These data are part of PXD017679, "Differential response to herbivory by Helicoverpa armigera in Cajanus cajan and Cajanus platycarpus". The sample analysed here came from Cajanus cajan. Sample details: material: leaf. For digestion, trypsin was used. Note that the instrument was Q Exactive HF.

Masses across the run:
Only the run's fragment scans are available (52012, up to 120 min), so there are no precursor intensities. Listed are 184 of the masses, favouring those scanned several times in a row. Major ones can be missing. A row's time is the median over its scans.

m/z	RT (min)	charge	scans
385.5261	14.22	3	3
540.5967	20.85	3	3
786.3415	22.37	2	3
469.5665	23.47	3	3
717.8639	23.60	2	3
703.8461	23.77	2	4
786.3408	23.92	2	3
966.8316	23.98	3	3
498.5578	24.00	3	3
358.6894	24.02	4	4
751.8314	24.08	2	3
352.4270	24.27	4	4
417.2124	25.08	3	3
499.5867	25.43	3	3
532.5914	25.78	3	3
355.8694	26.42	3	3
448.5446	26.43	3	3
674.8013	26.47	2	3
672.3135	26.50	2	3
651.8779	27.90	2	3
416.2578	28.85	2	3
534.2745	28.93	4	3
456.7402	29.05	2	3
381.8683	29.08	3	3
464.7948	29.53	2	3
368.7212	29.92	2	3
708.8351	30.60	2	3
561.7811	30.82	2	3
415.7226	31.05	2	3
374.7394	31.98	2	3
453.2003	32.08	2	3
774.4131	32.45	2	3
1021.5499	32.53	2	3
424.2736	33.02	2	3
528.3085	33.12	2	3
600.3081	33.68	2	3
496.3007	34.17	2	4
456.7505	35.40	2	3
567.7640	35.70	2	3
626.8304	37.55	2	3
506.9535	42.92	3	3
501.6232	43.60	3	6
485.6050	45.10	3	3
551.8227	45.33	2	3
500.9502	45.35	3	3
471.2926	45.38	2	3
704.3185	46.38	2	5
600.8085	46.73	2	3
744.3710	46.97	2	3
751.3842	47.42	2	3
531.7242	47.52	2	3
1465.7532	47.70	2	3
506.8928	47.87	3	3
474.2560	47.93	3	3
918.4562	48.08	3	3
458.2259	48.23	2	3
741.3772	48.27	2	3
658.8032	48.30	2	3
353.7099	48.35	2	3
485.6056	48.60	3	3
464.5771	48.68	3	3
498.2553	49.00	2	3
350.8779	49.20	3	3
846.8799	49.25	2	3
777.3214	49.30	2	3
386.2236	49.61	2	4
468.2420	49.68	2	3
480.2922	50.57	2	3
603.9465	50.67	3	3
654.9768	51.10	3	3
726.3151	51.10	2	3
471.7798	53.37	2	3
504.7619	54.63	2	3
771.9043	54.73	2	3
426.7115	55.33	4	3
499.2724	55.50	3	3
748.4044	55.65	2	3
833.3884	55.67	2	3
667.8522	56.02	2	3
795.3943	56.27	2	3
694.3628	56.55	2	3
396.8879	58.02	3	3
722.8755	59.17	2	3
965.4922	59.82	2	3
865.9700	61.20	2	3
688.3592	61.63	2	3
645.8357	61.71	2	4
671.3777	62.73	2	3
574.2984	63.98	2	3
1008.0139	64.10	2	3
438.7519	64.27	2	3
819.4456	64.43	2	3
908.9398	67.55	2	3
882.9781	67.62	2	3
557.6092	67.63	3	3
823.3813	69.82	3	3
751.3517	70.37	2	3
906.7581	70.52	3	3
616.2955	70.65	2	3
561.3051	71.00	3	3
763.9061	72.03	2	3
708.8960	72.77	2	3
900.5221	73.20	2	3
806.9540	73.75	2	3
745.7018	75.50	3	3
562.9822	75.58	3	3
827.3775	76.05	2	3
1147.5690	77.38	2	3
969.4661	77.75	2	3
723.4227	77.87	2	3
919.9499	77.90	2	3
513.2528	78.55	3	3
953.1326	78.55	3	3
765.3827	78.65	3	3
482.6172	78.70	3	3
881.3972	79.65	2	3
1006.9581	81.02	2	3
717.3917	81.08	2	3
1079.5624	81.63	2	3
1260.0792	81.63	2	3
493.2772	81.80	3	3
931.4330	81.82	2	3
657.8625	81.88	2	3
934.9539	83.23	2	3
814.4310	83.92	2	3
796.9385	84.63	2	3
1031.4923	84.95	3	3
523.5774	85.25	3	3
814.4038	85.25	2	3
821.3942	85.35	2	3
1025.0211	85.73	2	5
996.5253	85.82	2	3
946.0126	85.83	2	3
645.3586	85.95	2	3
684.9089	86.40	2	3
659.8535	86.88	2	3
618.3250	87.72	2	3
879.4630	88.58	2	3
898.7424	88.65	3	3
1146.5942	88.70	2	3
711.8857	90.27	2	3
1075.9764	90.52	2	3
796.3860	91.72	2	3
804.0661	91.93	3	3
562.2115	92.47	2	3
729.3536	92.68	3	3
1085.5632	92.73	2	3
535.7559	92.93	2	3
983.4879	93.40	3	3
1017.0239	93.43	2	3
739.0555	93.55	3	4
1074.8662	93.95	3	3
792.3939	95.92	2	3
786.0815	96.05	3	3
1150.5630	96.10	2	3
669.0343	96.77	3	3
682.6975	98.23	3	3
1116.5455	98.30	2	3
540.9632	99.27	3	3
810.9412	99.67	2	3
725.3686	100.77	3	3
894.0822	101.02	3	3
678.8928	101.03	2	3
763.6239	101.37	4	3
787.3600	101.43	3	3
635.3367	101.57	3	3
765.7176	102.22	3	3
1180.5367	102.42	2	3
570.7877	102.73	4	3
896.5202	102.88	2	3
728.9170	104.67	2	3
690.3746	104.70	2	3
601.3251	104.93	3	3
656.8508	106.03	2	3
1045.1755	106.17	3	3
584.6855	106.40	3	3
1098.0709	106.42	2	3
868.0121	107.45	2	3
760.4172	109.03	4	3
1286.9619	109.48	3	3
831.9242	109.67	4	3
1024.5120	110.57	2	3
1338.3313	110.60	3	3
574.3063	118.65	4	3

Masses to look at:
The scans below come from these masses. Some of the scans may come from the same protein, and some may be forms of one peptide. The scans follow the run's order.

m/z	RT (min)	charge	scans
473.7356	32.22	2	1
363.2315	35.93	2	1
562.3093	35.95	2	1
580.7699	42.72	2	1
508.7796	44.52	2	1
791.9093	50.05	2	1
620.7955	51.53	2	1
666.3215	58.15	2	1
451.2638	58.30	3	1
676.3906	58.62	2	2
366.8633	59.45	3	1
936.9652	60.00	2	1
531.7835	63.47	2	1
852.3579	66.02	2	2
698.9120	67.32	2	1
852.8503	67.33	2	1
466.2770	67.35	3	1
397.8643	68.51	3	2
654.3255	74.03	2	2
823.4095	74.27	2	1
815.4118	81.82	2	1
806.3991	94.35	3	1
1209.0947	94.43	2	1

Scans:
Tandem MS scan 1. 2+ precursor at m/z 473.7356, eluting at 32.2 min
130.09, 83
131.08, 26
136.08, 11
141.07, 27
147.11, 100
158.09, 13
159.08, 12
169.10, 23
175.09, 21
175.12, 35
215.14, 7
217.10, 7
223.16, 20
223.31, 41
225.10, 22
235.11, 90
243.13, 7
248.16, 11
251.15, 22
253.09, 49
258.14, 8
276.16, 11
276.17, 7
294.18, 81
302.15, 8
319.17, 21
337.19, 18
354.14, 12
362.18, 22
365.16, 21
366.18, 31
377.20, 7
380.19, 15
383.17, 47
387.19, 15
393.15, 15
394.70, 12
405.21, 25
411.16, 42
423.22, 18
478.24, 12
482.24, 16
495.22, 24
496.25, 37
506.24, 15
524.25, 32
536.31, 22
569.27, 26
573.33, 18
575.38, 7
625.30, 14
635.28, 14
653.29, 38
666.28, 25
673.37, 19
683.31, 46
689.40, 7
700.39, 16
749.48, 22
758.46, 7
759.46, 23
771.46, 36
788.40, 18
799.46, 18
Labelled peaks:
mz,ion
147.11,y1
130.09,y1-NH3
294.18,y2
383.17,a4
411.16,b4
653.29,b6
496.25,a5
524.25,b5
366.18,internal DHI
141.07,b2-H2O
131.08,a2
405.21,y3-H2O
495.22,internal DHIE
536.31,y4
362.18,internal HIE-H2O
673.37,y5
423.22,y3
788.40,y6
337.19,y5++
393.15,b4-H2O
506.24,b5-H2O
380.19,internal HIE
625.30,a6
635.28,b6-H2O
394.70,y6++
159.08,b2
354.14,internal TDH
276.17,y2-H2O
Top hit: GTDHIEFK 0.99
From: CBM20 domain-containing protein (KK1_008264, A0A151U892)
Likely also present: DFNSYGSR, charge 2, m/z 473.21; its peaks: y1 175.12, y3 319.17, y4 482.24, y5 569.27, y6 683.31

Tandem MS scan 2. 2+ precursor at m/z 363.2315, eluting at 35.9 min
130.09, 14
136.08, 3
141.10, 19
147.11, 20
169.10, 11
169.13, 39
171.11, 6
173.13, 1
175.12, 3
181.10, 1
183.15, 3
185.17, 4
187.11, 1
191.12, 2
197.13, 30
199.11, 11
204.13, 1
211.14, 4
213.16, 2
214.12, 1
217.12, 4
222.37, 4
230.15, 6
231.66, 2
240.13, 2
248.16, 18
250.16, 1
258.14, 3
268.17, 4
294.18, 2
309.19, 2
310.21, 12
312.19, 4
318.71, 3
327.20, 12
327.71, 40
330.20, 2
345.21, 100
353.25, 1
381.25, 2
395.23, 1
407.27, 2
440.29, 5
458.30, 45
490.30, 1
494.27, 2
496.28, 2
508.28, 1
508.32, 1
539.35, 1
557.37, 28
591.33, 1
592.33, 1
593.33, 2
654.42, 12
Labelled peaks:
mz,ion
345.21,y3
458.30,y4
327.71,y6++
169.13,internal PV-CO
197.13,internal PV
557.37,y5
147.11,y1
141.10,a2
248.16,y2
130.09,y1-NH3
310.21,internal PVL
327.20,y3-H2O
654.42,y6
169.10,b2
199.11,internal PT
230.15,y2-H2O
171.11,internal PT-CO
440.29,y4-H2O
268.17,b3
211.14,internal LP
185.17,internal VL-CO
312.19,internal LPT
183.15,internal LP-CO
318.71,y6-H2O++
407.27,internal PVLP
213.16,internal VL
294.18,internal LPT-H2O
381.25,b4
539.35,y5-H2O
181.10,internal PT-H2O
353.25,a4
508.32,internal PVLPT
250.16,b3-H2O
Top hit: APVLPTK 0.99
From: Cysteine proteinase 15A (KK1_031837, A0A151RVH1)

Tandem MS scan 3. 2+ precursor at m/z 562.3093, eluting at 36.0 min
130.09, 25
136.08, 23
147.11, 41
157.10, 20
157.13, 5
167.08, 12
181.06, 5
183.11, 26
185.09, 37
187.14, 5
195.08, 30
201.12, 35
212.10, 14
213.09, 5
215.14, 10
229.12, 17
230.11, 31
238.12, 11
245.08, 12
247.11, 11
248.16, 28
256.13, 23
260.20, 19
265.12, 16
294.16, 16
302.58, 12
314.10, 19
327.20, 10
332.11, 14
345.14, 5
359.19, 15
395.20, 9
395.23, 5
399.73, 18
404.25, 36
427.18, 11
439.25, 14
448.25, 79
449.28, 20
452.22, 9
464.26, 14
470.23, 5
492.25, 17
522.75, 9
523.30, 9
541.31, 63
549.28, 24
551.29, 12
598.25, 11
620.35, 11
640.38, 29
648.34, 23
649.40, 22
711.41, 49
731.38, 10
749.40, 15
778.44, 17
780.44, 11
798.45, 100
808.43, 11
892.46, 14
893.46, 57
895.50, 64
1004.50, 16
Labelled peaks:
mz,ion
798.45,y8
448.25,y9++
895.50,y9
541.31,y5
711.41,y7
147.11,y1
185.09,internal PS
404.25,y4
201.12,a2
640.38,y6
248.16,y2
130.09,y1-NH3
549.28,internal PSAVHG
256.13,internal PSA
157.10,internal GV
399.73,y8++
229.12,b2
492.25,internal PSAVH
294.16,internal VHG
439.25,y9-H2O++
167.08,internal PS-H2O
238.12,internal PSA-H2O
780.44,y8-H2O
523.30,y5-H2O
395.20,internal SAVH
213.09,internal DP
Top hit: LDPSAVHGVTK 0.99
From: Cysteine proteinase 15A (KK1_031837, A0A151RVH1)

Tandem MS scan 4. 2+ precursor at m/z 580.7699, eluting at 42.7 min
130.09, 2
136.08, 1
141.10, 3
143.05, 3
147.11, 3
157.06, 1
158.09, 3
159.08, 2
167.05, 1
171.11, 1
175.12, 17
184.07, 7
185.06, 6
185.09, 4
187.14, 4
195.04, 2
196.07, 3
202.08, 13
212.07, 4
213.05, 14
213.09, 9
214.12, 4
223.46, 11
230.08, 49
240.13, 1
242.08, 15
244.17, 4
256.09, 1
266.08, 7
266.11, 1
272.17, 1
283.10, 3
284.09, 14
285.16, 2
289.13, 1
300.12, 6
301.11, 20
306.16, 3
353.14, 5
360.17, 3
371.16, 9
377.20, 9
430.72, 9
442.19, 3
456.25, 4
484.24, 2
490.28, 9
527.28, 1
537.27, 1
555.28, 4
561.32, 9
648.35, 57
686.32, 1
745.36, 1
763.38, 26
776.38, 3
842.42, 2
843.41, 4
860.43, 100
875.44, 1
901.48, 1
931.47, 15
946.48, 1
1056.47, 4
Labelled peaks:
mz,ion
860.43,y8
648.35,y6
230.08,b2
763.38,y7
301.11,b3
175.12,y1
931.47,y9
284.09,b3-NH3
213.05,b2-NH3
202.08,a2
377.20,y3
430.72,y8++
490.28,y4
371.16,internal APDS
561.32,y5
213.09,internal PD
300.12,internal PDS
843.41,y8-NH3
185.09,internal PD-CO
212.07,b2-H2O
555.28,internal PDSAIA
283.10,b3-H2O
360.17,y3-NH3
158.09,y1-NH3
306.16,y2
159.08,internal SA
842.42,y8-H2O
484.24,internal PDSAI
289.13,y2-NH3
745.36,y7-H2O
Top hit: NDAPDSAIAMR 0.99
From: CBM20 domain-containing protein (KK1_008264, A0A151U892)

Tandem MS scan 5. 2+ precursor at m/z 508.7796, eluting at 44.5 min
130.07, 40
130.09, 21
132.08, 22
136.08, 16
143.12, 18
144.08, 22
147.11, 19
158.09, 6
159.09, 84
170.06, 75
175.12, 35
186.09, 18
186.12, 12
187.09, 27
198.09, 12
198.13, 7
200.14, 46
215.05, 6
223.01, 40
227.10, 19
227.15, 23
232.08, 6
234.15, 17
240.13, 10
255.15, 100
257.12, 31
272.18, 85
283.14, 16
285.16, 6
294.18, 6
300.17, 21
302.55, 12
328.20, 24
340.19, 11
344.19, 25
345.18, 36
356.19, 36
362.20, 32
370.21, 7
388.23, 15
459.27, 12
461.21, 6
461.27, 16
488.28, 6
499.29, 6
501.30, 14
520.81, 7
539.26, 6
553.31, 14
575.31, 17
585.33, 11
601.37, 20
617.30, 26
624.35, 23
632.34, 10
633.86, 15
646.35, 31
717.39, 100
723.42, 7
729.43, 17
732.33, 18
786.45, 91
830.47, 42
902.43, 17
Labelled peaks:
mz,ion
717.39,y7
272.18,a2
159.09,immonium W
830.47,y8
356.19,internal AANV
345.18,y3-NH3
362.20,y3
257.12,internal AAN
646.35,y6
344.19,y3-H2O
130.09,y1-NH3
300.17,b2
147.11,y1
234.15,y2
575.31,y5
461.27,y4
370.21,internal LAAN
285.16,internal ANV
539.26,b5-NH3
Top hit: WLAANVQSK 0.99
From: CBM20 domain-containing protein (KK1_008264, A0A151U892)
Likely also present: AC[Carbamidomethyl]GGALELAR, charge 2, m/z 509.26; its peaks: y1 175.12, b2 232.08, y4 488.28, y5 601.37, y7 729.43, y8 786.45

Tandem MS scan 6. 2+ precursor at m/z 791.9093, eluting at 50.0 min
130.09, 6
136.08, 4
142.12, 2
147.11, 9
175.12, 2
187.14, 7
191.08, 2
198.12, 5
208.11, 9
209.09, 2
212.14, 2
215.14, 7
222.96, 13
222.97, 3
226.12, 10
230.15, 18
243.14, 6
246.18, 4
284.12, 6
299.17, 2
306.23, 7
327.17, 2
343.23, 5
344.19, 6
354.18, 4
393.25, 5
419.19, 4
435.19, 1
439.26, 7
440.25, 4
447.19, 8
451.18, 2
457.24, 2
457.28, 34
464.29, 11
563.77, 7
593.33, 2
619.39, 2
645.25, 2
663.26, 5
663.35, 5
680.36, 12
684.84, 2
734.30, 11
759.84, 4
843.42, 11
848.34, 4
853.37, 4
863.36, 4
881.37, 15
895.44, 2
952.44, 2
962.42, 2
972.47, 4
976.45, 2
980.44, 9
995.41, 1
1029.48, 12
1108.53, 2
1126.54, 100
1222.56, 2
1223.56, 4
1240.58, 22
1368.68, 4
Labelled peaks:
mz,ion
1126.54,y10
457.28,b4
1240.58,y11
230.15,internal TK
1029.48,y9
680.36,y6
464.29,y4
843.42,y7
147.11,y1
447.19,internal PGEY
187.14,a2
439.26,b4-H2O
563.77,y10++
215.14,b2
284.12,internal PGE
243.14,internal KN
130.09,y1-NH3
344.19,internal TKN
393.25,y3
663.26,internal PGEYSE
343.23,b3
972.47,y8
440.25,b4-NH3
246.18,y2
1368.68,y12
1223.56,y11-NH3
136.08,immonium Y
212.14,internal TK-H2O
1222.56,y11-H2O
593.33,y5
1108.53,y10-H2O
451.18,internal YSEA
684.84,y12++
435.19,internal SEAF
Top hit: ITKNPGEYSEAFVK 0.99
From: CBM20 domain-containing protein (KK1_008264, A0A151U892)

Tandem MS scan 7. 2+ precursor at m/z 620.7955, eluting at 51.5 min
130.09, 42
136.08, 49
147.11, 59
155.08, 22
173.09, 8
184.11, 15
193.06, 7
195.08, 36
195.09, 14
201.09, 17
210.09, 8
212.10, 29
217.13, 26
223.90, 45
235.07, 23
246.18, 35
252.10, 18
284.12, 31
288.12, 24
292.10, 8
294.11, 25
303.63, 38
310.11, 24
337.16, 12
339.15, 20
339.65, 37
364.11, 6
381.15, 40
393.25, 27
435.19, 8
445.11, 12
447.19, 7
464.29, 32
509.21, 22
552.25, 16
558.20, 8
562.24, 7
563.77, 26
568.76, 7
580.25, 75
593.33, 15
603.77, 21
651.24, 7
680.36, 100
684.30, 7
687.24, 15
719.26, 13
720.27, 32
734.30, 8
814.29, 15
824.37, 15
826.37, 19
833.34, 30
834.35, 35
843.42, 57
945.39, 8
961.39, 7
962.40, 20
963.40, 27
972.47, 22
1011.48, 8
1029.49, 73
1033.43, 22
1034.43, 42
Relative to scan 6, the neutral mass is about 342.23 Da lighter. The peaks in common include that scan's y3, y4, y5, y6, y7, y8, y9 and y10++.
Labelled peaks:
mz,ion
680.36,y6
1029.49,y9
147.11,y1
843.42,y7
136.08,immonium Y
130.09,y1-NH3
195.08,b2-NH3
246.18,y2
464.29,y4
284.12,internal PGE
212.10,b2
393.25,y3
563.77,y10++
288.12,internal SEA
155.08,internal PG
972.47,y8
252.10,b3-NH3
201.09,internal EA
184.11,a2
593.33,y5
173.09,internal EA-CO
1011.48,y9-H2O
435.19,internal SEAF
447.19,internal PGEY
Top hit: NPGEYSEAFVK 0.99
From: CBM20 domain-containing protein (KK1_008264, A0A151U892)

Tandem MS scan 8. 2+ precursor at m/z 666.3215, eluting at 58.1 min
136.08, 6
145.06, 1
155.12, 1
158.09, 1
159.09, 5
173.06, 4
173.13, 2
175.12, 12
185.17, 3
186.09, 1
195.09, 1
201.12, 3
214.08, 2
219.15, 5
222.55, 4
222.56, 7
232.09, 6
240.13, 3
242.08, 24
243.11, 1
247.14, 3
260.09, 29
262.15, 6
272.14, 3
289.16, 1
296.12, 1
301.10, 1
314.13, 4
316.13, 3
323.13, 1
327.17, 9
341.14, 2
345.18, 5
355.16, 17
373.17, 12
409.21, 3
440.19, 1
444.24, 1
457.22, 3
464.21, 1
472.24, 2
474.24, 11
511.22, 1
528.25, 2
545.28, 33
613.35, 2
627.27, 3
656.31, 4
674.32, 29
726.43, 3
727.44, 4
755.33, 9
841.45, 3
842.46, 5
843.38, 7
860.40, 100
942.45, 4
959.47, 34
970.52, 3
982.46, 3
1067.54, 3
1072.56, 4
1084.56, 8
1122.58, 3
Labelled peaks:
mz,ion
860.40,y7
959.47,y8
545.28,y5
674.32,y6
260.09,b3
242.08,b3-H2O
355.16,b4-H2O
175.12,y1
373.17,b4
474.24,y4
843.38,y7-NH3
232.09,a3
345.18,a4
159.09,immonium W
173.06,b2
656.31,y6-H2O
942.45,y8-NH3
1072.56,y9
272.14,y2-NH3
201.12,internal SL
457.22,y4-NH3
316.13,internal WE
173.13,internal SL-CO
528.25,y5-NH3
472.24,b5
289.16,y2
145.06,a2
243.11,internal QN
186.09,internal GQ
158.09,y1-NH3
444.24,a5
Top hit: DGSLVWEAGQNR 0.99
From: CBM20 domain-containing protein (KK1_008264, A0A151U892)

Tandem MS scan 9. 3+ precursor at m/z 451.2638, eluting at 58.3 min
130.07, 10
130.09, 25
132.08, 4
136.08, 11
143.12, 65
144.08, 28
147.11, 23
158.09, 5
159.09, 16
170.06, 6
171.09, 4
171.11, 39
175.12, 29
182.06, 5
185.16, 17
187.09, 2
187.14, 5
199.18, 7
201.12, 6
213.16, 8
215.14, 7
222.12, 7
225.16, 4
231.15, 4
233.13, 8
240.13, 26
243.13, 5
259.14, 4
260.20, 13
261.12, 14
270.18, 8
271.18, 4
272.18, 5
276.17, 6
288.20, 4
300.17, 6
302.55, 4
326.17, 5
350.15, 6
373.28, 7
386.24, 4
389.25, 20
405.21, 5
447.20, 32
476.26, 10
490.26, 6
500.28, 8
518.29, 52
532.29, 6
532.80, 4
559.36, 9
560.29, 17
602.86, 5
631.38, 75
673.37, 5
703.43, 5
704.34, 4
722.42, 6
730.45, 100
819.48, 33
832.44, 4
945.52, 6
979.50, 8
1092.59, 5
Labelled peaks:
mz,ion
819.48,y6
447.20,internal PYW
130.09,y1-NH3
147.11,y1
560.29,internal PYWI
159.09,immonium W
260.20,y2
136.08,immonium Y
559.36,y4
979.50,b7
373.28,y3
722.42,y5
276.17,b2
490.26,b7++
405.21,b3
187.14,y3++
673.37,internal PYWIL
602.86,y9++
1092.59,b8
259.14,b2-NH3
386.24,internal KEK
Top hit: FKEKPYWILK 0.99
From: Cysteine proteinase 15A (KK1_031837, A0A151RVH1)

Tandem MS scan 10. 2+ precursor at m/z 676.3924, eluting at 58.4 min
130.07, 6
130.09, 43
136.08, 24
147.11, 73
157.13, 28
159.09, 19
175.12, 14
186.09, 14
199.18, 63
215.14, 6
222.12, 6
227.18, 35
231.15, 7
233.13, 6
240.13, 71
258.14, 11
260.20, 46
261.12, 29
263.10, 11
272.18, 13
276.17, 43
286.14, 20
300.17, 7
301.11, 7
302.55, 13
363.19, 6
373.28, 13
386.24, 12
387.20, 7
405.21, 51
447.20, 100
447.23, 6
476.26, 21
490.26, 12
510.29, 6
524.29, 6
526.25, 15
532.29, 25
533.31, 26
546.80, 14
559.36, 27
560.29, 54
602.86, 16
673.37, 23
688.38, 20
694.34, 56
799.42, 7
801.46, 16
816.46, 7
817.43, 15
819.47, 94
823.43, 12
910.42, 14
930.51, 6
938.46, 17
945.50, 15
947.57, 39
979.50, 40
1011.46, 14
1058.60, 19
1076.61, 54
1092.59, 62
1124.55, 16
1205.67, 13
The same neutral mass as scan 9, at another charge and at about the same time. Recurring here: that scan's b7++, b8, y1, y2, y3, y4, y6 and y9++.
Labelled peaks:
mz,ion
447.20,internal PYW
819.47,y6
147.11,y1
240.13,internal KE-H2O
199.18,internal IL-CO
1092.59,b8
560.29,internal PYWI
1076.61,y8
405.21,b3
260.20,y2
130.09,y1-NH3
276.17,b2
979.50,b7
947.57,y7
227.18,internal IL
261.12,internal PY
559.36,y4
533.31,b4
136.08,immonium Y
673.37,internal PYWIL
159.09,immonium W
1058.60,y8-H2O
602.86,y9++
546.80,b8++
373.28,y3
272.18,internal WI-CO
1205.67,b9
386.24,internal KEK
490.26,b7++
258.14,internal KE
387.20,b3-H2O
300.17,internal WI
233.13,internal PY-CO
Top hit: FKEKPYWILK 0.99
From: Cysteine proteinase 15A (KK1_031837, A0A151RVH1)

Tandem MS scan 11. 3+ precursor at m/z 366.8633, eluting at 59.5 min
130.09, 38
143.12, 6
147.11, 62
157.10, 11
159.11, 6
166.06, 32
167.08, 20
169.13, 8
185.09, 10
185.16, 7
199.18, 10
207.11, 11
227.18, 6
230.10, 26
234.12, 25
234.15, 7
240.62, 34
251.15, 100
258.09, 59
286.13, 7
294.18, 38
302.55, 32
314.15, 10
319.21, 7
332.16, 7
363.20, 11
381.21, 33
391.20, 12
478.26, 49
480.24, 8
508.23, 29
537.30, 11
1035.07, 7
Labelled peaks:
mz,ion
251.15,b2
147.11,y1
258.09,internal PC[Carbamidomethyl]
478.26,y4
130.09,y1-NH3
294.18,y2
381.21,y3
508.23,b4
230.10,internal PC[Carbamidomethyl]-CO
167.08,internal PS-H2O
363.20,y3-H2O
157.10,internal PS-CO
185.09,internal PS
314.15,internal PSF-H2O
480.24,a4
332.16,internal PSF
Top hit: IHPC[Carbamidomethyl]LPSFK 0.99
From: CBM20 domain-containing protein (KK1_008264, A0A151U892)

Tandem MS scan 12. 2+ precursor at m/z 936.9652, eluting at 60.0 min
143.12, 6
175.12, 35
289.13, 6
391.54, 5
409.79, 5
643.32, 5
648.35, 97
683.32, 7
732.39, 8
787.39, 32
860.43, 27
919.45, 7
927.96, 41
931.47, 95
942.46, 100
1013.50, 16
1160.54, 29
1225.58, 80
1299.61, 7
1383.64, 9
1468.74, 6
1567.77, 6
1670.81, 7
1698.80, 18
Compared with scan 4, the neutral mass is about 712.39 Da heavier. Recurring here: scan 4's y1, y6, y8 and y9. Shifted by that mass: scan 4's b2 to 942.46 (b9 here), b3 to 1013.50 (b10 here).
Labelled peaks:
mz,ion
942.46,b9
648.35,y6
931.47,y9
1225.58,b12
927.96,parent-H2O++
175.12,y1
787.39,y15++
1160.54,y11
860.43,y8
1698.80,b17
1013.50,b10
1383.64,b14
1670.81,a17
1299.61,y12-NH3
683.32,b14-H2O++
143.12,a2
1468.74,y14-H2O
1567.77,b16
289.13,y2-NH3
Top hit: GLESGLRNDAPDSAIAMR 0.90
From: CBM20 domain-containing protein (KK1_008264, A0A151U892)

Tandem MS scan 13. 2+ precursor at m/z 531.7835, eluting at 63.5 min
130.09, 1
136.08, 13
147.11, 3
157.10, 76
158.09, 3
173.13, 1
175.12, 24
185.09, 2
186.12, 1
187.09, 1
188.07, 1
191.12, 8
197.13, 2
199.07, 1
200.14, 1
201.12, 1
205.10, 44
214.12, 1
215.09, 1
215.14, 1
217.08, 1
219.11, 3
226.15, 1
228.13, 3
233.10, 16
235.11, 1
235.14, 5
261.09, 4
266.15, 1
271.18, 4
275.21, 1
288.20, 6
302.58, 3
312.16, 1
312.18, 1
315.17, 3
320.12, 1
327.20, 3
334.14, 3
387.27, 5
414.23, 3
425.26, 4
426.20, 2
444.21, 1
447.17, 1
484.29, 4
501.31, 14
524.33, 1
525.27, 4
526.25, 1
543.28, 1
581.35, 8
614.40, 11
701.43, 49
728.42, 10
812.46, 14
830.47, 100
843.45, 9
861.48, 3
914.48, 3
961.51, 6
Labelled peaks:
mz,ion
830.47,y7
701.43,y6
205.10,a2
175.12,y1
233.10,b2
501.31,y4
812.46,y7-H2O
614.40,y5
961.51,y8
288.20,y2
387.27,y3
271.18,y2-NH3
484.29,y4-NH3
261.09,internal ME
334.14,a3
158.09,y1-NH3
315.17,internal SLN
228.13,internal LN
414.23,internal SLNV
327.20,internal LNV
199.07,internal ES-H2O
444.21,internal ESLN
200.14,internal LN-CO
201.12,internal SL
186.12,internal NV-CO
217.08,internal ES
173.13,internal SL-CO
215.09,b2-H2O
214.12,internal NV
Top hit: TMESLNVLR 0.99
From: CBM20 domain-containing protein (KK1_008264, A0A151U892)

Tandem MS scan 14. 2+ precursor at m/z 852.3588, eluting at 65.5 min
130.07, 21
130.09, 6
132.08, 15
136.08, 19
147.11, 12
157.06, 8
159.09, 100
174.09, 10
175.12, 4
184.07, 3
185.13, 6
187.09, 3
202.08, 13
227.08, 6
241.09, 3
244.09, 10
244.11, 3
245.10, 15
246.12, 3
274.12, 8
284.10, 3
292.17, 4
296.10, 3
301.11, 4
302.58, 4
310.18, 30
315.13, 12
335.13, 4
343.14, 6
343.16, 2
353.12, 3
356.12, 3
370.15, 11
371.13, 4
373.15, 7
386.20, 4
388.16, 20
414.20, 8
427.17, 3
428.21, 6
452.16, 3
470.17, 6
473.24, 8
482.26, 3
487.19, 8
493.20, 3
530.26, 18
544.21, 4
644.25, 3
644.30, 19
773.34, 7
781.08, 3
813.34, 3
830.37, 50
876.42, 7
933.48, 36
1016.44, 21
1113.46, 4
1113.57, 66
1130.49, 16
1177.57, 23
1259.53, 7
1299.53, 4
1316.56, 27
Labelled peaks:
mz,ion
159.09,immonium W
830.37,y7
310.18,y2
1316.56,y11
1016.44,y8
388.16,b3
136.08,immonium Y
644.30,y5
530.26,y4
1130.49,y9
202.08,b2
147.11,y1
370.15,b3-H2O
174.09,a2
244.09,internal EN
473.24,y3
487.19,internal WGEN
274.12,internal SW
1259.53,y10
773.34,y6
373.15,internal WGE
130.09,y1-NH3
1113.46,y9-NH3
335.13,internal NGY
371.13,b3-NH3
292.17,y2-H2O
301.11,internal GEN
1299.53,y11-NH3
813.34,y7-NH3
246.12,internal SW-CO
184.07,b2-H2O
427.17,b4-H2O
244.11,internal WG
Top hit: NSWGENWGENGYYK 0.99
From: Cysteine proteinase 15A (KK1_031837, A0A151RVH1)

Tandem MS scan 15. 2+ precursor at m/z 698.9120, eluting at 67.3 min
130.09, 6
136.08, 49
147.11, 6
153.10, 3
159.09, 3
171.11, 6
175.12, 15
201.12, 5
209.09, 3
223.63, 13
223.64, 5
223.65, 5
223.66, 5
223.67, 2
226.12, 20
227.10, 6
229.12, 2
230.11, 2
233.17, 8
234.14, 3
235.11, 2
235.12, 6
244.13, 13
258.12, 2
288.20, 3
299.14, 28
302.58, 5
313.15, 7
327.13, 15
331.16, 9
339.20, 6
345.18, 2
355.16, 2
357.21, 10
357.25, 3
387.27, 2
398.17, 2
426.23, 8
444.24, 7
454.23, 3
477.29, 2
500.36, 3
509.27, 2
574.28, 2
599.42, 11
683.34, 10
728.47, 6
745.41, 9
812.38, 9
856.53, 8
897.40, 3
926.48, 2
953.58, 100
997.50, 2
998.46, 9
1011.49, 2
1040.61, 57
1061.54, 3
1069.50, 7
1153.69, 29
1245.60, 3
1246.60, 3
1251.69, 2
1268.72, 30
Labelled peaks:
mz,ion
953.58,y8
1040.61,y9
1268.72,y11
1153.69,y10
226.12,b2-H2O
175.12,y1
244.13,b2
599.42,y5
357.21,b3
426.23,b4-H2O
856.53,y7
444.24,b4
313.15,internal SPQ
728.47,y6
339.20,b3-H2O
227.10,b2-NH3
201.12,internal IS
288.20,y2
500.36,y4
454.23,internal PQEV
355.16,internal PQE
229.12,internal DI
1251.69,y11-NH3
477.29,y8++
387.27,y3
Top hit: KDISPQEVLVIR 0.99
From: CBM20 domain-containing protein (KK1_008264, A0A151U892)

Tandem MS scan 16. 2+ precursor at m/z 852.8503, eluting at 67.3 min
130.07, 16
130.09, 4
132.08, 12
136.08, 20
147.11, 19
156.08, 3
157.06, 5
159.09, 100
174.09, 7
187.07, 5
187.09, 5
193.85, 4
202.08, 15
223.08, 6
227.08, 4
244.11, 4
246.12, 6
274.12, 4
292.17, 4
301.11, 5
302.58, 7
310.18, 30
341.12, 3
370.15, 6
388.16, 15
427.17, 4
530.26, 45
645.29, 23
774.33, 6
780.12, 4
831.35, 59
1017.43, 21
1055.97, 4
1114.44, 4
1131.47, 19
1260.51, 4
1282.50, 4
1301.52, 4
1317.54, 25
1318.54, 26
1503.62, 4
Against scan 14, the neutral mass is about 0.98 Da heavier. Shared peaks include that scan's b2, b3, y1, y2 and y4. Moved by the same mass: that scan's y5 to 645.29, y6 to 774.33, y7 to 831.35, y8 to 1017.43, y9 to 1131.47.
Labelled peaks:
mz,ion
159.09,immonium W
831.35,y7
530.26,y4
310.18,y2
1318.54,y11 iso1
1317.54,y11
645.29,y5
1017.43,y8
136.08,immonium Y
147.11,y1
1131.47,y9
202.08,b2
388.16,b3
174.09,a2
370.15,b3-H2O
246.12,internal SW-CO
774.33,y6
301.11,internal GEN
187.07,internal GE
1260.51,y10
292.17,y2-H2O
244.11,internal WG
130.09,y1-NH3
1114.44,y9-NH3
1503.62,y12
427.17,b4-H2O
274.12,internal SW
Top hit: NSWGENWGEN[Deamidated]GYYK 0.99
From: Cysteine proteinase 15A (KK1_031837, A0A151RVH1)

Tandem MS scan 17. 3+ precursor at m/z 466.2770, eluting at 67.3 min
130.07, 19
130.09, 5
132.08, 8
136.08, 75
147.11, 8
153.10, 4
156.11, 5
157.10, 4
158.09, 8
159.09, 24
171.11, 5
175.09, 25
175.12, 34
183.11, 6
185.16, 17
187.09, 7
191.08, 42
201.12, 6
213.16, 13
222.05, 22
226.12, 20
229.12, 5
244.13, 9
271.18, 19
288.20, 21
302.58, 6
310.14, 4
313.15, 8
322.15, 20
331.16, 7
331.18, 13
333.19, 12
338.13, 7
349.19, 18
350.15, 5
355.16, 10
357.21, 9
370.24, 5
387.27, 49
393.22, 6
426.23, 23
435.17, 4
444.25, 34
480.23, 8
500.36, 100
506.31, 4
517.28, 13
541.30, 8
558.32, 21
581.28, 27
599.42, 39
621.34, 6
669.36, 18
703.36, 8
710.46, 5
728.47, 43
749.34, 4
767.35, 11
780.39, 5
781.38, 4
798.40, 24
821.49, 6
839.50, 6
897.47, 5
Same neutral mass as scan 15, at another charge and at about the same time. Shared peaks include scan 15's b3, b4, y1, y2, y3, y4, y5 and y6.
Labelled peaks:
mz,ion
500.36,y4
387.27,y3
728.47,y6
599.42,y5
175.12,y1
444.25,b4
798.40,b7
426.23,b4-H2O
288.20,y2
226.12,b2-H2O
271.18,y2-NH3
669.36,b6
185.16,internal VL-CO
213.16,internal VL
355.16,internal PQE
357.21,b3
244.13,b2
313.15,internal SPQ
541.30,b5
158.09,y1-NH3
201.12,internal IS
183.11,internal IS-H2O
839.50,y7-NH3
710.46,y6-H2O
229.12,internal DI
897.47,b8
370.24,y3-NH3
780.39,b7-H2O
781.38,b7-NH3
Top hit: KDISPQEVLVIR 0.99
From: CBM20 domain-containing protein (KK1_008264, A0A151U892)

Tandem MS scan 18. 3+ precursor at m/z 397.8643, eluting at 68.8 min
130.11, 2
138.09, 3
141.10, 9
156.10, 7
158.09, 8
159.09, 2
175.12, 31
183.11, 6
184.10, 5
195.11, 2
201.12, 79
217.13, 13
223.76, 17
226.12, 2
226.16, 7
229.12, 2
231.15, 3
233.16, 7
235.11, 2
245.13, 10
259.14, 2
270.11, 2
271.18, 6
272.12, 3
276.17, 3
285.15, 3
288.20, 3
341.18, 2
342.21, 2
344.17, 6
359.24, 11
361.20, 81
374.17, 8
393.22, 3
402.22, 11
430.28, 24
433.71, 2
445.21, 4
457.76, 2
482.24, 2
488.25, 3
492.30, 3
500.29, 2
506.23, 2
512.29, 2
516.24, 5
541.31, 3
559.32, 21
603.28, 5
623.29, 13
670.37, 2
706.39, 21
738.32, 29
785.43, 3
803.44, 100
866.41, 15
Labelled peaks:
mz,ion
361.20,y2
201.12,a2
175.12,y1
738.32,y5
866.41,y6
623.29,y4
158.09,y1-NH3
226.16,internal PK
344.17,y2-NH3
603.28,internal PKDFD
488.25,internal PKDF
433.71,y6++
506.23,internal KDFD
482.24,y7++
159.09,immonium W
341.18,internal PKD
229.12,b2
Top hit: DLPKDFDWR 0.99
From: Cysteine proteinase 15A (KK1_031837, A0A151RVH1)
Likely also present: LFKPFEAAIR, charge 3, m/z 397.90; its peaks: y2 288.20, y3 359.24, y4 430.28, y5 559.32, y6 706.39, y7 803.44

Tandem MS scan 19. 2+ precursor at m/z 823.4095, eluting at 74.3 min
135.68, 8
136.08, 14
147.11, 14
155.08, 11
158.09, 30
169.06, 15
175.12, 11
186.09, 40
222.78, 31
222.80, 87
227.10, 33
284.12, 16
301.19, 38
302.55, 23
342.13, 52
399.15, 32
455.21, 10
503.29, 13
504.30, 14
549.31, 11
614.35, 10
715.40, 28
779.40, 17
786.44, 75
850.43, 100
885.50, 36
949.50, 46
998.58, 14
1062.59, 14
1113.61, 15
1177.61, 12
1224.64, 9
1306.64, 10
Labelled peaks:
mz,ion
850.43,y8
786.44,y8-CH4SO
342.13,internal PED
949.50,y9
186.09,b2
885.50,y9-CH4SO
399.15,internal GPED
158.09,a2
715.40,y7-CH4SO
779.40,y7
284.12,internal GPE
169.06,b2-NH3
1113.61,y11-CH4SO
147.11,y1
1062.59,y10
998.58,y10-CH4SO
1177.61,y11
549.31,y5
614.35,y6-CH4SO
455.21,internal PEDL
Top hit: NAGPEDLVATEAM[Oxidation]LAK 0.99
From: CBM20 domain-containing protein (KK1_008264, A0A151U892)

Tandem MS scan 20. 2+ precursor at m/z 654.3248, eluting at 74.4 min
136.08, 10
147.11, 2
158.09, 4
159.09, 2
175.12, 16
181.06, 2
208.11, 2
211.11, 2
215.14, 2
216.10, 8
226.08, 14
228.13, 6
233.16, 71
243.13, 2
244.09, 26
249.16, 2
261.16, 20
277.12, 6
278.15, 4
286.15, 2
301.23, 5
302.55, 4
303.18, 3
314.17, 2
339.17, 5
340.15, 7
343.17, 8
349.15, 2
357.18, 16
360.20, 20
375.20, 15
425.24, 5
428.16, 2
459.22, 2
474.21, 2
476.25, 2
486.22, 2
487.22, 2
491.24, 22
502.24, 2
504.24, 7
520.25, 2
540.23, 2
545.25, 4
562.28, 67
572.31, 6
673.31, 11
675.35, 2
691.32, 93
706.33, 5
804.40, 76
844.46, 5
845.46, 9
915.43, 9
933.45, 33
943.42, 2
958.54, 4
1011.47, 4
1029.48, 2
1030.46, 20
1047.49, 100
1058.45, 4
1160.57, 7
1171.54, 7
Labelled peaks:
mz,ion
1047.49,y10
691.32,y7
804.40,y8
233.16,a2
562.28,y6
933.45,y9
244.09,internal NE
491.24,y5
360.20,y4
261.16,b2
1030.46,y10-NH3
175.12,y1
357.18,internal LNE
375.20,b3
226.08,internal NE-H2O
673.31,y7-H2O
915.43,y9-H2O
216.10,internal NE-CO
343.17,y4-NH3
1160.57,y11
504.24,b4
228.13,internal LN
339.17,internal LNE-H2O
545.25,y6-NH3
158.09,y1-NH3
303.18,y3
243.13,internal EL
486.22,internal NELE
1029.48,y10-H2O
474.21,y5-NH3
314.17,internal LEA
476.25,a4
487.22,b4-NH3
215.14,internal EL-CO
286.15,y3-NH3
Top hit: FLNELEAMGGAR 0.99
From: CBM20 domain-containing protein (KK1_008264, A0A151U892)

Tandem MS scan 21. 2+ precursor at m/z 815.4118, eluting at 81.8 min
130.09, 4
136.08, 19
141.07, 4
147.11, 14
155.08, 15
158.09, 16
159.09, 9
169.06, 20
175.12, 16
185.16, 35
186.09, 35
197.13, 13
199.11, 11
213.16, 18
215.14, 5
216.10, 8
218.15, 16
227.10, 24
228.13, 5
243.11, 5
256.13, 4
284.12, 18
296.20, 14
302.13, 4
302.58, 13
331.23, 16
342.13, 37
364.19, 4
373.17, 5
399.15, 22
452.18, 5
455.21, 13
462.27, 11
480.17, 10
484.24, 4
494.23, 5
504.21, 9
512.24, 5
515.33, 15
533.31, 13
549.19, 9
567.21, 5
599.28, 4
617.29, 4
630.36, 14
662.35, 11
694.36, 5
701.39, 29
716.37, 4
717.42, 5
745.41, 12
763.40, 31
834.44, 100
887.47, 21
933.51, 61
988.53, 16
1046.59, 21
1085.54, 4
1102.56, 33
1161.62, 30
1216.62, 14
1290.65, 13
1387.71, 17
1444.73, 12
Compared with scan 19, this peptide measures about 16.00 Da lighter. Recurring here: that scan's b2 and y1. Shifted by that mass: scan 19's y5 to 533.31, y7 to 763.40, y8 to 834.44, y9 to 933.51, y10 to 1046.59.
Labelled peaks:
mz,ion
834.44,y8
933.51,y9
342.13,internal PED
186.09,b2
185.16,internal LV-CO
763.40,y7
1161.62,y11
227.10,internal PE
399.15,internal GPED
1046.59,y10
169.06,b2-NH3
284.12,internal GPE
213.16,internal LV
1387.71,y13
331.23,y3
158.09,a2
218.15,y2
155.08,internal GP
147.11,y1
455.21,internal PEDL
533.31,y5
1290.65,y12
1444.73,y14
199.11,internal PE-CO
662.35,y6
462.27,y4
373.17,internal ATEA
567.21,b6-NH3
452.18,b5-NH3
243.11,b3
694.36,y13++
130.09,y1-NH3
302.13,internal ATE
Top hit: NAGPEDLVATEAMLAK 0.99
From: CBM20 domain-containing protein (KK1_008264, A0A151U892)

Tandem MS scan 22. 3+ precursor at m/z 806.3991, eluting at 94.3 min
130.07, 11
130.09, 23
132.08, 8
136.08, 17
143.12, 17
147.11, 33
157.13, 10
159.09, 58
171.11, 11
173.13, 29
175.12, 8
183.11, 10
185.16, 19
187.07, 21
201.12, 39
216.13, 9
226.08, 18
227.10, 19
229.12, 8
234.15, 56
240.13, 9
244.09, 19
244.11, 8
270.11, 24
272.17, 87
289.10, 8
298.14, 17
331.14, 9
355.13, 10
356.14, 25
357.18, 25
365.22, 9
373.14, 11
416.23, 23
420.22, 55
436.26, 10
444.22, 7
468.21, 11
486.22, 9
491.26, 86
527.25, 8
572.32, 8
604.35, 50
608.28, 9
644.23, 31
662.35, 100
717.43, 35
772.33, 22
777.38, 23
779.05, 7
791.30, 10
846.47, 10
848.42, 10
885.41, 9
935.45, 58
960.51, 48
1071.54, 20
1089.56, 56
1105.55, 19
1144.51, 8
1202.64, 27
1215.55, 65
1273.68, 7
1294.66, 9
Labelled peaks:
mz,ion
491.26,y4
1215.55,b11
159.09,immonium W
234.15,y2
1089.56,y9
420.22,y3
604.35,y5
960.51,y8
201.12,b2
717.43,y6
147.11,y1
644.23,internal PEEC[Carbamidomethyl]GA
173.13,a2
1202.64,y10
357.18,internal IEN
356.14,internal PEE
416.23,a4
130.09,y1-NH3
1071.54,y9-H2O
244.09,internal EN
227.10,internal PE
226.08,internal EN-H2O
373.14,internal ENE
846.47,y7
355.13,internal ENE-H2O
183.11,b2-H2O
216.13,y2-H2O
486.22,internal IENE
331.14,internal SGW
240.13,b3-H2O
608.28,b11++
244.11,internal GW
289.10,internal C[Carbamidomethyl]GA
572.32,b5
1144.51,b10
444.22,b4
1273.68,y11
Top hit: LSGWKPEEC[Carbamidomethyl]GAIENELIAWSK 0.99
From: CBM20 domain-containing protein (KK1_008264, A0A151U892)

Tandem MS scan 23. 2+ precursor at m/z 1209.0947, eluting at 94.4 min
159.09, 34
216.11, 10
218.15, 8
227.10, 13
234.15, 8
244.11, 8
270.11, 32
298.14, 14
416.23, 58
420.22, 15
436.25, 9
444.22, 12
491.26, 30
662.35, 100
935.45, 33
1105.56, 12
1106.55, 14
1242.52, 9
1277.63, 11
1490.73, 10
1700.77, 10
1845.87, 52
The same neutral mass as scan 22, in a different charge state and at about the same time. The peaks in common include that scan's b4, y2, y3 and y4.
Labelled peaks:
mz,ion
416.23,a4
1845.87,y16
159.09,immonium W
491.26,y4
420.22,y3
444.22,b4
1700.77,b15
1490.73,y13
234.15,y2
Top hit: LSGWKPEEC[Carbamidomethyl]GAIENELIAWSK 0.90
From: CBM20 domain-containing protein (KK1_008264, A0A151U892)

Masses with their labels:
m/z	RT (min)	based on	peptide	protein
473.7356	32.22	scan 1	GTDHIEFK	CBM20 domain-containing protein (A0A151U892)
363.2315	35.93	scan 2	APVLPTK	Cysteine proteinase 15A (A0A151RVH1)
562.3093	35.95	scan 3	LDPSAVHGVTK	Cysteine proteinase 15A (A0A151RVH1)
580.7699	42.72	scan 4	NDAPDSAIAMR	CBM20 domain-containing protein (A0A151U892)
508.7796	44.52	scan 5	WLAANVQSK	CBM20 domain-containing protein (A0A151U892)
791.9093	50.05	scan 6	ITKNPGEYSEAFVK	CBM20 domain-containing protein (A0A151U892)
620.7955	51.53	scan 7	NPGEYSEAFVK	CBM20 domain-containing protein (A0A151U892)
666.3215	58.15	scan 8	DGSLVWEAGQNR	CBM20 domain-containing protein (A0A151U892)
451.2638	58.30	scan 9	FKEKPYWILK	Cysteine proteinase 15A (A0A151RVH1)
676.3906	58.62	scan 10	FKEKPYWILK	Cysteine proteinase 15A (A0A151RVH1)
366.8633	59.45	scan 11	IHPC[Carbamidomethyl]LPSFK	CBM20 domain-containing protein (A0A151U892)
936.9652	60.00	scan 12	GLESGLRNDAPDSAIAMR	CBM20 domain-containing protein (A0A151U892)
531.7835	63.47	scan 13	TMESLNVLR	CBM20 domain-containing protein (A0A151U892)
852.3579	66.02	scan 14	NSWGENWGENGYYK	Cysteine proteinase 15A (A0A151RVH1)
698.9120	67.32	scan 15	KDISPQEVLVIR	CBM20 domain-containing protein (A0A151U892)
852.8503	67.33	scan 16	NSWGENWGEN[Deamidated]GYYK	Cysteine proteinase 15A (A0A151RVH1)
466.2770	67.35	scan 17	KDISPQEVLVIR	CBM20 domain-containing protein (A0A151U892)
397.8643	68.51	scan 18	DLPKDFDWR	Cysteine proteinase 15A (A0A151RVH1)
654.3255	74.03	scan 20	FLNELEAMGGAR	CBM20 domain-containing protein (A0A151U892)
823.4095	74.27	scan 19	NAGPEDLVATEAM[Oxidation]LAK	CBM20 domain-containing protein (A0A151U892)
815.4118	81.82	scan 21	NAGPEDLVATEAMLAK	CBM20 domain-containing protein (A0A151U892)
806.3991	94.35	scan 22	LSGWKPEEC[Carbamidomethyl]GAIENELIAWSK	CBM20 domain-containing protein (A0A151U892)
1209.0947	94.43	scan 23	LSGWKPEEC[Carbamidomethyl]GAIENELIAWSK	CBM20 domain-containing protein (A0A151U892)

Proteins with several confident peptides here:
- Scans 1, 4, 5, 6, 7, 8, 11, 12, 13, 15, 17, 19, 20, 21, 22 and 23: 13 peptides of CBM20 domain-containing protein (KK1_008264, A0A151U892). These scans cover residues 54-61, 68-79, 251-262, 264-272, 312-341, 408-416, 422-439, 460-480 and 501-521 of its 990 residues.
- Scans 2, 3, 9, 10, 14, 16 and 18: 5 peptides of Cysteine proteinase 15A (KK1_031837, A0A151RVH1). These scans cover residues 175-185, 213-228 and 404-427 of its 553 residues.